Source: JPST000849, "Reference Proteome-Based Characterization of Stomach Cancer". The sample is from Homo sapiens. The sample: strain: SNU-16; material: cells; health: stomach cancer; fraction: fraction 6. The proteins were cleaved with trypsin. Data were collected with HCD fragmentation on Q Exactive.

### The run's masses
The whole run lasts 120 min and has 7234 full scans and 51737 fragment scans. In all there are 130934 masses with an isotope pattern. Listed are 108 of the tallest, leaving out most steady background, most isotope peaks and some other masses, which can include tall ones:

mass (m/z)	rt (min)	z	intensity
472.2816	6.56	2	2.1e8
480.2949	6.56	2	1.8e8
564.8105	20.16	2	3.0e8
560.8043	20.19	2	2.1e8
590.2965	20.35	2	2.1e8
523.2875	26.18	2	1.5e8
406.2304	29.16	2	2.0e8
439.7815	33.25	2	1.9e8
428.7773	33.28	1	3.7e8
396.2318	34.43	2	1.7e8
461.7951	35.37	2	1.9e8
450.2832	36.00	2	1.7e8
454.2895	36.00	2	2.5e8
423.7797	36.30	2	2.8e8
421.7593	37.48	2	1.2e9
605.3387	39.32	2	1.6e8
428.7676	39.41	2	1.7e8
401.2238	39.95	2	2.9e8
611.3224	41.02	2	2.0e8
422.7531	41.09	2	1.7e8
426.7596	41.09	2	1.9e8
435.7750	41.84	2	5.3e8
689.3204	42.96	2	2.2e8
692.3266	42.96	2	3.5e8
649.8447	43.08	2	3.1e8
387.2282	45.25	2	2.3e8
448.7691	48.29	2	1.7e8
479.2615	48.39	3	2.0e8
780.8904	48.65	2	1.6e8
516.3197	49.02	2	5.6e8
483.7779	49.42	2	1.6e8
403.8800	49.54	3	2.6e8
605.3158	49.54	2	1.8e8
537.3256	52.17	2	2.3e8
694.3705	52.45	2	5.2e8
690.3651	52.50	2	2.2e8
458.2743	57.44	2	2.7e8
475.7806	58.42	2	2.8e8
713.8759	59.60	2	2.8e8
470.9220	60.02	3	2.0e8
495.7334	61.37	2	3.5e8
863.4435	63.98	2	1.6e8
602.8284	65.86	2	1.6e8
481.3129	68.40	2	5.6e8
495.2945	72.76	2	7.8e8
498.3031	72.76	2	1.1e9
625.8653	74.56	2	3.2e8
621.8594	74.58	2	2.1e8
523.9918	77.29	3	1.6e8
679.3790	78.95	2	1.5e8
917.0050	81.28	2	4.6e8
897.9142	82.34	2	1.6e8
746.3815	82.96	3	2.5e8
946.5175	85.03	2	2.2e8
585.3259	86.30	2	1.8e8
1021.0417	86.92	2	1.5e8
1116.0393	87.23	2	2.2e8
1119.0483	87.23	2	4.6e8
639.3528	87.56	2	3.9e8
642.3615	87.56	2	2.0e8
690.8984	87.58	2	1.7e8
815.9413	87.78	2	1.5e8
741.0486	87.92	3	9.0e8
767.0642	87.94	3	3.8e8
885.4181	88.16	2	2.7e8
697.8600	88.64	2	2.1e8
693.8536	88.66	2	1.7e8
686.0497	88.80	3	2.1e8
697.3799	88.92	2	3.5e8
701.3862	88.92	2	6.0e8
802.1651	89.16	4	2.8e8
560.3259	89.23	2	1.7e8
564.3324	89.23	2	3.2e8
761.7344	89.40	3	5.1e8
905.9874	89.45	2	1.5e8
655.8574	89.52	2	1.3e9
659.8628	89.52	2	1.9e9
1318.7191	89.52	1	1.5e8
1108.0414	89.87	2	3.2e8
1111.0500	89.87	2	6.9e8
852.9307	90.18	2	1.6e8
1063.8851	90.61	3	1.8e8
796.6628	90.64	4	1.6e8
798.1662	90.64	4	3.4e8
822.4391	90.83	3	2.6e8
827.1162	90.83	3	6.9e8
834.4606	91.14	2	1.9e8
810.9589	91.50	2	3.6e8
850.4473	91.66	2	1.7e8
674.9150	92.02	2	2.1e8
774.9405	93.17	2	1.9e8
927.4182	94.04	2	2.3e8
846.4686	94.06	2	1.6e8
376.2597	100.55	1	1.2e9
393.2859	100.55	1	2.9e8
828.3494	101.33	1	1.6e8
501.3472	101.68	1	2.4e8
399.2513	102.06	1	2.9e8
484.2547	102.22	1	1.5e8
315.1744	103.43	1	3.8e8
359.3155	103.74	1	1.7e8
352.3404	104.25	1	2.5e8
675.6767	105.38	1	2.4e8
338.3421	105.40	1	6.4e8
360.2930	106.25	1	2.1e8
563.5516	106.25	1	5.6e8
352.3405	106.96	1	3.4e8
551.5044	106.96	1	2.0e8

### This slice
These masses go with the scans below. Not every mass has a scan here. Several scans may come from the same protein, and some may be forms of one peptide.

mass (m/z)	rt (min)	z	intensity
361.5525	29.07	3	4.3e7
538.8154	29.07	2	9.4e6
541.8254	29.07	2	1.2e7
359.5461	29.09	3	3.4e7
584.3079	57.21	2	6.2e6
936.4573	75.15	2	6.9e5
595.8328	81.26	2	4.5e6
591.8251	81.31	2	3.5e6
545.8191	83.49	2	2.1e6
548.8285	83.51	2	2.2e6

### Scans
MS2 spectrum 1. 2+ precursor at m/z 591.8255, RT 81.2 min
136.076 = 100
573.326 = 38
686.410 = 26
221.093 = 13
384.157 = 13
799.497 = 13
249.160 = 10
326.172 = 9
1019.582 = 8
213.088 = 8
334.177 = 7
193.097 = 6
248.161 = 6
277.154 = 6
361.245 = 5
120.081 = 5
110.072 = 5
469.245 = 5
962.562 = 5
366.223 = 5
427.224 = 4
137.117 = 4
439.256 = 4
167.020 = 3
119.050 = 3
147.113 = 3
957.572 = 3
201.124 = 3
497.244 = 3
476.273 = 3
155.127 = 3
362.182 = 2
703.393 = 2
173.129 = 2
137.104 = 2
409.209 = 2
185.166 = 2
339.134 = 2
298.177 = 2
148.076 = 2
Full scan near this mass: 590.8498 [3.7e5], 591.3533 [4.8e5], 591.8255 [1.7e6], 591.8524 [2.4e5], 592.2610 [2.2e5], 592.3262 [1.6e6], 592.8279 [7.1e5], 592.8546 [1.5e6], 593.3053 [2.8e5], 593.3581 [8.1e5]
Matches: {"YGYILPDITK": "near certain"}
From: Large ribosomal subunit protein uL15m (MRPL15, Q9P015)
Fragment annotation:
136.076 = 100 <imm Y>
573.326 = 38 <y5>
686.410 = 26 <y6>
221.093 = 13 <b2>
384.157 = 13 <b3>
799.497 = 13 <y7>
249.160 = 10 <int(YI-CO)>
326.172 = 9 <int(LPD)>
1019.582 = 8 <y9>
213.088 = 8 <int(PD)>
334.177 = 7 <int(GYI)>
193.097 = 6 <a2>
248.161 = 6 <y2>
277.154 = 6 <int(YI)>
361.245 = 5 <y3>
120.081 = 5 <?>
110.072 = 5 <?>
469.245 = 5 <a4>
962.562 = 5 <y8>
366.223 = 5 <?>
427.224 = 4 <?>
137.117 = 4 <?>
439.256 = 4 <int(ILPD)>
167.020 = 3 <?>
119.050 = 3 <?>
147.113 = 3 <y1>
957.572 = 3 <?>
201.124 = 3 <?>
497.244 = 3 <b4>
476.273 = 3 <y4>
155.127 = 3 <?>
362.182 = 2 <?>
703.393 = 2 <?>
173.129 = 2 <?>
137.104 = 2 <?>
409.209 = 2 <?>
185.166 = 2 <?>
339.134 = 2 <?>
298.177 = 2 <?>
148.076 = 2 <?>

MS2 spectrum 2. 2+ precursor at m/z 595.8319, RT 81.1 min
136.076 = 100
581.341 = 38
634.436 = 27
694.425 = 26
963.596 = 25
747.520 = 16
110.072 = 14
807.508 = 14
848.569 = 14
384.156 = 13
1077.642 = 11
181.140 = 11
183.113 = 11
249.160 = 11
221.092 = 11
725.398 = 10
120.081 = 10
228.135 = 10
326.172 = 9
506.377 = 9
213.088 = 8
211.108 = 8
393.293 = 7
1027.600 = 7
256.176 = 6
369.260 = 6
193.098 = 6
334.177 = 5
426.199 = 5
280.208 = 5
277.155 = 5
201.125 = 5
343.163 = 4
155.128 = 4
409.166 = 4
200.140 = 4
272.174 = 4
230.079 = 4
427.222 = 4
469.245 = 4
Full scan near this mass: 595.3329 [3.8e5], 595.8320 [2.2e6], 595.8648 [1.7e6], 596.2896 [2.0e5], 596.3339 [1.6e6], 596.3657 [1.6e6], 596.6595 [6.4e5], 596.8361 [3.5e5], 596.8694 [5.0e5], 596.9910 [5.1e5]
Against scan 1, the neutral mass is about 8.01 Da heavier. The peaks in common include that scan's b2 and b3. Moved by the same mass: scan 1's y1 to 155.128, y2 to 256.176, y3 to 369.260, y5 to 581.341, y6 to 694.425.
Matches: {"YGYILPDITK(+8)": "near certain"}
From: Large ribosomal subunit protein uL15m (MRPL15, Q9P015)
Fragment annotation:
136.076 = 100 <imm Y>
581.341 = 38 <y5>
634.436 = 27 <?>
694.425 = 26 <y6>
963.596 = 25 <?>
747.520 = 16 <?>
110.072 = 14 <?>
807.508 = 14 <y7>
848.569 = 14 <?>
384.156 = 13 <b3>
1077.642 = 11 <?>
181.140 = 11 <?>
183.113 = 11 <?>
249.160 = 11 <int(YI-CO)>
221.092 = 11 <b2>
725.398 = 10 <?>
120.081 = 10 <?>
228.135 = 10 <?>
326.172 = 9 <int(LPD)>
506.377 = 9 <?>
213.088 = 8 <int(PD)>
211.108 = 8 <?>
393.293 = 7 <?>
1027.600 = 7 <y9>
256.176 = 6 <y2>
369.260 = 6 <y3>
193.098 = 6 <a2>
334.177 = 5 <int(GYI)>
426.199 = 5 <?>
280.208 = 5 <?>
277.155 = 5 <int(YI)>
201.125 = 5 <?>
343.163 = 4 <?>
155.128 = 4 <y1>
409.166 = 4 <?>
200.140 = 4 <?>
272.174 = 4 <?>
230.079 = 4 <?>
427.222 = 4 <int(PDIT)>
469.245 = 4 <?>

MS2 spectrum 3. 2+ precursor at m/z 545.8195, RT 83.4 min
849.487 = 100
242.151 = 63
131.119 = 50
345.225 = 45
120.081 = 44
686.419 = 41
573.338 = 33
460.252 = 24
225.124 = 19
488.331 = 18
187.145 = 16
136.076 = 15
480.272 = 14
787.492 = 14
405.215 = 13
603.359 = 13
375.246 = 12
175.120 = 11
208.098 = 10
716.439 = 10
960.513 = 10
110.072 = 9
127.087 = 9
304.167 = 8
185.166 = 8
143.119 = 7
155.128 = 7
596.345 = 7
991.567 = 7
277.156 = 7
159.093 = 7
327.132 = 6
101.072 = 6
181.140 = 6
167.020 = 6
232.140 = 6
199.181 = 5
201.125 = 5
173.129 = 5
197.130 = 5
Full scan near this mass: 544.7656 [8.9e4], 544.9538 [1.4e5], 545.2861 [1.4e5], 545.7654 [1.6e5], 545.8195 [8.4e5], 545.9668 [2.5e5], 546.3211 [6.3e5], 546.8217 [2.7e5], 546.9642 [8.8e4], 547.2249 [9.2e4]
Matches: {"LQYLIDLGR": "near certain"}
From: Large ribosomal subunit protein uL15m (MRPL15, Q9P015)
Fragment annotation:
849.487 = 100 <y7>
242.151 = 63 <b2>
131.119 = 50 <?>
345.225 = 45 <y3>
120.081 = 44 <?>
686.419 = 41 <y6>
573.338 = 33 <y5>
460.252 = 24 <y4>
225.124 = 19 <b2-NH3>
488.331 = 18 <?>
187.145 = 16 <?>
136.076 = 15 <imm Y>
480.272 = 14 <y8-H2O++>
787.492 = 14 <?>
405.215 = 13 <b3>
603.359 = 13 <?>
375.246 = 12 <?>
175.120 = 11 <y1>
208.098 = 10 <?>
716.439 = 10 <?>
960.513 = 10 <y8-NH3>
110.072 = 9 <?>
127.087 = 9 <?>
304.167 = 8 <?>
185.166 = 8 <?>
143.119 = 7 <?>
155.128 = 7 <?>
596.345 = 7 <?>
991.567 = 7 <?>
277.156 = 7 <int(YL)>
159.093 = 7 <?>
327.132 = 6 <?>
101.072 = 6 <imm Q>
181.140 = 6 <?>
167.020 = 6 <?>
232.140 = 6 <y2>
199.181 = 5 <?>
201.125 = 5 <?>
173.129 = 5 <?>
197.130 = 5 <?>

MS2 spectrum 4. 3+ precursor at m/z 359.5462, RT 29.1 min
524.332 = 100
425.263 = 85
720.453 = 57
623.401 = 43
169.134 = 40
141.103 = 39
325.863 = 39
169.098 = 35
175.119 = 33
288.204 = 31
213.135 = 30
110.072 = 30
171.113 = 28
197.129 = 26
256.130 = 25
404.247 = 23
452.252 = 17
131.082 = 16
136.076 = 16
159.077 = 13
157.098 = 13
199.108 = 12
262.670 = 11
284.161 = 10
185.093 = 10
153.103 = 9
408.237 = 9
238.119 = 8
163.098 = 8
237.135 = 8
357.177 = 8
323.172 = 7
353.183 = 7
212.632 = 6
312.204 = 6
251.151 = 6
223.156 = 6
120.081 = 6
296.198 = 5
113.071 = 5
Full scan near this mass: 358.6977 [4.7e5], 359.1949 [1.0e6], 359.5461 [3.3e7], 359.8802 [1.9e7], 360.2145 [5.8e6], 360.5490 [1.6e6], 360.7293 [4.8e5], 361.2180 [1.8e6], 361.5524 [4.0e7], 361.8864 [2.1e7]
Matches: {"TPASPVVHIR": "near certain"}
From: Heterogeneous nuclear ribonucleoprotein L (HNRNPL, P14866)
Fragment annotation:
524.332 = 100 <y4>
425.263 = 85 <y3>
720.453 = 57 <y6>
623.401 = 43 <y5>
169.134 = 40 <int(PV-CO)>
141.103 = 39 <int(PA-CO)>
325.863 = 39 <y9+++>
169.098 = 35 <int(PA)>
175.119 = 33 <y1>
288.204 = 31 <y2>
213.135 = 30 <y3++>
110.072 = 30 <imm H>
171.113 = 28 <a2>
197.129 = 26 <int(PV)>
256.130 = 25 <int(PAS)>
404.247 = 23 <y7++>
452.252 = 17 <int(PASPV)>
131.082 = 16 <int(AS-CO)>
136.076 = 16 <?>
159.077 = 13 <int(AS)>
157.098 = 13 <int(SP-CO)>
199.108 = 12 <b2>
262.670 = 11 <y4++>
284.161 = 10 <int(SPV)>
185.093 = 10 <int(SP)>
153.103 = 9 <?>
408.237 = 9 <y3-NH3>
238.119 = 8 <int(PAS-H2O)>
163.098 = 8 <?>
237.135 = 8 <int(VH)>
357.177 = 8 <b4>
323.172 = 7 <?>
353.183 = 7 <int(PASP)>
212.632 = 6 <?>
312.204 = 6 <y5++>
251.151 = 6 <int(HI)>
223.156 = 6 <int(HI-CO)>
120.081 = 6 <?>
296.198 = 5 <int(PVV)>
113.071 = 5 <?>

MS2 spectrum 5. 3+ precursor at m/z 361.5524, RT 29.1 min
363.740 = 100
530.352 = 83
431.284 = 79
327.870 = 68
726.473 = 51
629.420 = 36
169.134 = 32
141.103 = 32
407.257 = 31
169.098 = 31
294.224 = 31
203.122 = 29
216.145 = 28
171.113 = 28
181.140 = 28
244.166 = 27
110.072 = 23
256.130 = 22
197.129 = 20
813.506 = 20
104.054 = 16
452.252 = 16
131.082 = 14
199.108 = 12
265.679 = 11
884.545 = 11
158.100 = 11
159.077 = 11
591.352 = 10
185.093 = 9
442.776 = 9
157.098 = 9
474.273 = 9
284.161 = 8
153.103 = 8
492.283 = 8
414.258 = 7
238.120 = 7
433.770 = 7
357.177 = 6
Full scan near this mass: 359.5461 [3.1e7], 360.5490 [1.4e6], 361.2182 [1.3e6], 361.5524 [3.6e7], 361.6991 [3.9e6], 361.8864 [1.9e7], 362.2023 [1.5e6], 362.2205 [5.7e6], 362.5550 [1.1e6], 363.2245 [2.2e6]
Compared with scan 4, the neutral mass is about 6.02 Da heavier. Shared peaks include scan 4's b2 and b4. Shifted by that mass, divided by the ion's charge: scan 4's y1 to 181.140, y2 to 294.224, y3 to 431.284, y3++ to 216.145, y4 to 530.352.
Matches: {"TPASPVVHIR(+6)": "near certain"}
From: Heterogeneous nuclear ribonucleoprotein L (HNRNPL, P14866)
Fragment annotation:
363.740 = 100 <y6++>
530.352 = 83 <y4>
431.284 = 79 <y3>
327.870 = 68 <y9+++>
726.473 = 51 <y6>
629.420 = 36 <y5>
169.134 = 32 <int(PV-CO)>
141.103 = 32 <int(PA-CO)>
407.257 = 31 <y7++>
169.098 = 31 <int(PA)>
294.224 = 31 <y2>
203.122 = 29 <?>
216.145 = 28 <y3++>
171.113 = 28 <a2>
181.140 = 28 <y1>
244.166 = 27 <?>
110.072 = 23 <imm H>
256.130 = 22 <int(PAS)>
197.129 = 20 <int(PV)>
813.506 = 20 <y7>
104.054 = 16 <?>
452.252 = 16 <int(PASPV)>
131.082 = 14 <int(AS-CO)>
199.108 = 12 <b2>
265.679 = 11 <y4++>
884.545 = 11 <y8>
158.100 = 11 <?>
159.077 = 11 <int(AS)>
591.352 = 10 <?>
185.093 = 9 <int(SP)>
442.776 = 9 <y8++>
157.098 = 9 <int(SP-CO)>
474.273 = 9 <?>
284.161 = 8 <int(SPV)>
153.103 = 8 <?>
492.283 = 8 <?>
414.258 = 7 <y3-NH3>
238.120 = 7 <int(PAS-H2O)>
433.770 = 7 <y8-H2O++>
357.177 = 6 <b4>

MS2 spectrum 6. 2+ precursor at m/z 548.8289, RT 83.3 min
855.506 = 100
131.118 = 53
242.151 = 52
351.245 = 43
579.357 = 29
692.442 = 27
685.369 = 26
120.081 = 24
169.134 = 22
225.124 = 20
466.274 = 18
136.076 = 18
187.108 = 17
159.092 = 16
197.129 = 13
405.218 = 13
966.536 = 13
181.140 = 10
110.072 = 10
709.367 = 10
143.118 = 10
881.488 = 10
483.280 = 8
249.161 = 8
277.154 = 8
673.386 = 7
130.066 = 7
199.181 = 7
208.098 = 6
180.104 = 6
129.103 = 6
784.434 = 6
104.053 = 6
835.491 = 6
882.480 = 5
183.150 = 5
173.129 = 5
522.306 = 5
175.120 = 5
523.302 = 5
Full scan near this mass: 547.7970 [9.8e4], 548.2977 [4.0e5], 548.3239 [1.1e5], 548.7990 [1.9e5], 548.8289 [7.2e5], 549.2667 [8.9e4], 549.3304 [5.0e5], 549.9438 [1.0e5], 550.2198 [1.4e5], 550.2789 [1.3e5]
Compared with scan 3, the neutral mass is about 6.02 Da heavier. Shared peaks include scan 3's b2 and b3. Shifted by that mass: scan 3's y1 to 181.140, y3 to 351.245, y4 to 466.274, y5 to 579.357, y6 to 692.442.
Matches: {"LQYLIDLGR(+6)": "near certain"}
From: Large ribosomal subunit protein uL15m (MRPL15, Q9P015)
Fragment annotation:
855.506 = 100 <y7>
131.118 = 53 <?>
242.151 = 52 <b2>
351.245 = 43 <y3>
579.357 = 29 <y5>
692.442 = 27 <y6>
685.369 = 26 <?>
120.081 = 24 <?>
169.134 = 22 <?>
225.124 = 20 <b2-NH3>
466.274 = 18 <y4>
136.076 = 18 <imm Y>
187.108 = 17 <?>
159.092 = 16 <?>
197.129 = 13 <?>
405.218 = 13 <b3>
966.536 = 13 <y8-NH3>
181.140 = 10 <y1>
110.072 = 10 <?>
709.367 = 10 <?>
143.118 = 10 <?>
881.488 = 10 <?>
483.280 = 8 <y8-H2O++>
249.161 = 8 <int(YL-CO)>
277.154 = 8 <int(YL)>
673.386 = 7 <?>
130.066 = 7 <?>
199.181 = 7 <?>
208.098 = 6 <?>
180.104 = 6 <?>
129.103 = 6 <?>
784.434 = 6 <?>
104.053 = 6 <?>
835.491 = 6 <?>
882.480 = 5 <?>
183.150 = 5 <?>
173.129 = 5 <?>
522.306 = 5 <?>
175.120 = 5 <?>
523.302 = 5 <?>

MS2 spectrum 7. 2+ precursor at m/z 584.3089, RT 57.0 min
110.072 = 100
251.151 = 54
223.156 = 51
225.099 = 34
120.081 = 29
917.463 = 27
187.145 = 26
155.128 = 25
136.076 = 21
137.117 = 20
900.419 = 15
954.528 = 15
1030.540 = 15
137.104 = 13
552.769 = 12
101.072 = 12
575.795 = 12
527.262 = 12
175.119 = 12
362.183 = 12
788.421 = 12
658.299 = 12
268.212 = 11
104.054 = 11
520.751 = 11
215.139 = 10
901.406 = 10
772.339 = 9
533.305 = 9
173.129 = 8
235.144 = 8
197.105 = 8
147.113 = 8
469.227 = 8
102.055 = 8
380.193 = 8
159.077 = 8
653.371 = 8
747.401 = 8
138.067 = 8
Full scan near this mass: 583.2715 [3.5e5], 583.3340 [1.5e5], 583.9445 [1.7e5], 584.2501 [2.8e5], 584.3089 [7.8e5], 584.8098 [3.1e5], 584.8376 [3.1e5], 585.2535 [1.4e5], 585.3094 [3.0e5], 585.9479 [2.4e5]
Matches: {"HLEFMNQLK(+8)": "near certain"}
From: Kinesin light chain 1 (KLC1, Q07866)
Fragment annotation:
110.072 = 100 <imm H>
251.151 = 54 <b2>
223.156 = 51 <a2>
225.099 = 34 <?>
120.081 = 29 <imm F>
917.463 = 27 <y7>
187.145 = 26 <?>
155.128 = 25 <y1>
136.076 = 21 <?>
137.117 = 20 <y1-H2O>
900.419 = 15 <b7>
954.528 = 15 <?>
1030.540 = 15 <y8>
137.104 = 13 <?>
552.769 = 12 <?>
101.072 = 12 <imm Q>
575.795 = 12 <precursor-NH3++>
527.262 = 12 <b4>
175.119 = 12 <?>
362.183 = 12 <b3-H2O>
788.421 = 12 <y6>
658.299 = 12 <b5>
268.212 = 11 <y2>
104.054 = 11 <imm M>
520.751 = 11 <?>
215.139 = 10 <?>
901.406 = 10 <?>
772.339 = 9 <b6>
533.305 = 9 <?>
173.129 = 8 <?>
235.144 = 8 <?>
197.105 = 8 <?>
147.113 = 8 <?>
469.227 = 8 <?>
102.055 = 8 <imm E>
380.193 = 8 <b3>
159.077 = 8 <?>
653.371 = 8 <?>
747.401 = 8 <?>
138.067 = 8 <?>

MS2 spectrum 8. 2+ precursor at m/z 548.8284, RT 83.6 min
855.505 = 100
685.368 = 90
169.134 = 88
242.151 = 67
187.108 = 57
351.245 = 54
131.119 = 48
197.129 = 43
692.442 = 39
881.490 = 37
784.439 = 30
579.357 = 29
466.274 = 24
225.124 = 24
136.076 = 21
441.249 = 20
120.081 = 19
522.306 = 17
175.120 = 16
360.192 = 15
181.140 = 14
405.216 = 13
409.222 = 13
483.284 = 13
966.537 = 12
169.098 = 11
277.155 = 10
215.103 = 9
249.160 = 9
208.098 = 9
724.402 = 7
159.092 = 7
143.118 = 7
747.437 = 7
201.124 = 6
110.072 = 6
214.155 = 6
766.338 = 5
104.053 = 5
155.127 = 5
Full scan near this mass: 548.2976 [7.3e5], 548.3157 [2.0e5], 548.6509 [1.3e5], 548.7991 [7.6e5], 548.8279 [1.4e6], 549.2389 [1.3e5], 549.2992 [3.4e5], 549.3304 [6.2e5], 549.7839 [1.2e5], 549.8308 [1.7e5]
The same precursor as scan 6 and at about the same time. Recurring here: scan 6's b2, b3, y1, y3, y4, y5, y6 and y7.
Matches: {"LQYLIDLGR(+6)": "near certain"}
From: Large ribosomal subunit protein uL15m (MRPL15, Q9P015)
Fragment annotation:
855.505 = 100 <y7>
685.368 = 90 <?>
169.134 = 88 <?>
242.151 = 67 <b2>
187.108 = 57 <?>
351.245 = 54 <y3>
131.119 = 48 <?>
197.129 = 43 <?>
692.442 = 39 <y6>
881.490 = 37 <?>
784.439 = 30 <?>
579.357 = 29 <y5>
466.274 = 24 <y4>
225.124 = 24 <b2-NH3>
136.076 = 21 <imm Y>
441.249 = 20 <?>
120.081 = 19 <?>
522.306 = 17 <?>
175.120 = 16 <?>
360.192 = 15 <?>
181.140 = 14 <y1>
405.216 = 13 <b3>
409.222 = 13 <?>
483.284 = 13 <y8-H2O++>
966.537 = 12 <y8-NH3>
169.098 = 11 <?>
277.155 = 10 <int(YL)>
215.103 = 9 <?>
249.160 = 9 <int(YL-CO)>
208.098 = 9 <?>
724.402 = 7 <?>
159.092 = 7 <?>
143.118 = 7 <?>
747.437 = 7 <?>
201.124 = 6 <?>
110.072 = 6 <?>
214.155 = 6 <a2>
766.338 = 5 <?>
104.053 = 5 <?>
155.127 = 5 <?>

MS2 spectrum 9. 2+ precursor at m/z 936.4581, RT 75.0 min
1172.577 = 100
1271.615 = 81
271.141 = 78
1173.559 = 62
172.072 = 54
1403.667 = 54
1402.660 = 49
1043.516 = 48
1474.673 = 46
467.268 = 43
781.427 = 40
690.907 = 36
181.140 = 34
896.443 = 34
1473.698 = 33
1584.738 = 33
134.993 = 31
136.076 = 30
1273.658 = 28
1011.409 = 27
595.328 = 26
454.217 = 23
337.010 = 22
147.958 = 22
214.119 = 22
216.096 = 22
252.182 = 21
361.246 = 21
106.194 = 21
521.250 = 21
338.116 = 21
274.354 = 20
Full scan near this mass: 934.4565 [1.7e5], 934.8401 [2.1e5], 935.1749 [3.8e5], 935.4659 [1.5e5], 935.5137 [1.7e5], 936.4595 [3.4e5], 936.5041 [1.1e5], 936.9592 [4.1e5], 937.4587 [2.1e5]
Matches: {"NGVQAMVEFDSVQSAQR(+6)": "near certain"}
From: Heterogeneous nuclear ribonucleoprotein L (HNRNPL, P14866)
Fragment annotation:
1172.577 = 100 <y10>
1271.615 = 81 <y11>
271.141 = 78 <b3>
1173.559 = 62 <?>
172.072 = 54 <b2>
1403.667 = 54 <y12 M+1>
1402.660 = 49 <y12>
1043.516 = 48 <y9>
1474.673 = 46 <b14-H2O>
467.268 = 43 <y4>
781.427 = 40 <y7>
690.907 = 36 <?>
181.140 = 34 <y1>
896.443 = 34 <y8>
1473.698 = 33 <y13>
1584.738 = 33 <y14-NH3>
134.993 = 31 <?>
136.076 = 30 <?>
1273.658 = 28 <?>
1011.409 = 27 <?>
595.328 = 26 <y5>
454.217 = 23 <?>
337.010 = 22 <?>
147.958 = 22 <?>
214.119 = 22 <?>
216.096 = 22 <int(QS)>
252.182 = 21 <?>
361.246 = 21 <?>
106.194 = 21 <?>
521.250 = 21 <?>
338.116 = 21 <?>
274.354 = 20 <?>

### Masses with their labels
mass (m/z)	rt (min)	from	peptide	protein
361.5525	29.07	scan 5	TPASPVVHIR(+6)	HNRNPL
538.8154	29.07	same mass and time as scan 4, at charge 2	TPASPVVHIR	HNRNPL
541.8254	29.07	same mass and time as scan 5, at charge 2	TPASPVVHIR(+6)	HNRNPL
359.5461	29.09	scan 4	TPASPVVHIR	HNRNPL
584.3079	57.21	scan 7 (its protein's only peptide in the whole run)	HLEFMNQLK(+8)	KLC1 (rests on one peptide)
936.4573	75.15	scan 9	NGVQAMVEFDSVQSAQR(+6)	HNRNPL
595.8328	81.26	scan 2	YGYILPDITK(+8)	MRPL15
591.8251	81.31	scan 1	YGYILPDITK	MRPL15
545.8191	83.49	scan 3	LQYLIDLGR	MRPL15
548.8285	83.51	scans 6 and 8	LQYLIDLGR(+6)	MRPL15

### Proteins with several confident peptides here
- Scans 1, 2, 3, 6 and 8: 2 peptides of Large ribosomal subunit protein uL15m (MRPL15, Q9P015). These scans cover residues 101-109 and 240-249 of its 296 residues.
- Scans 4, 5 and 9: 2 peptides of Heterogeneous nuclear ribonucleoprotein L (HNRNPL, P14866). These scans cover residues 98-107 and 230-246 of its 589 residues.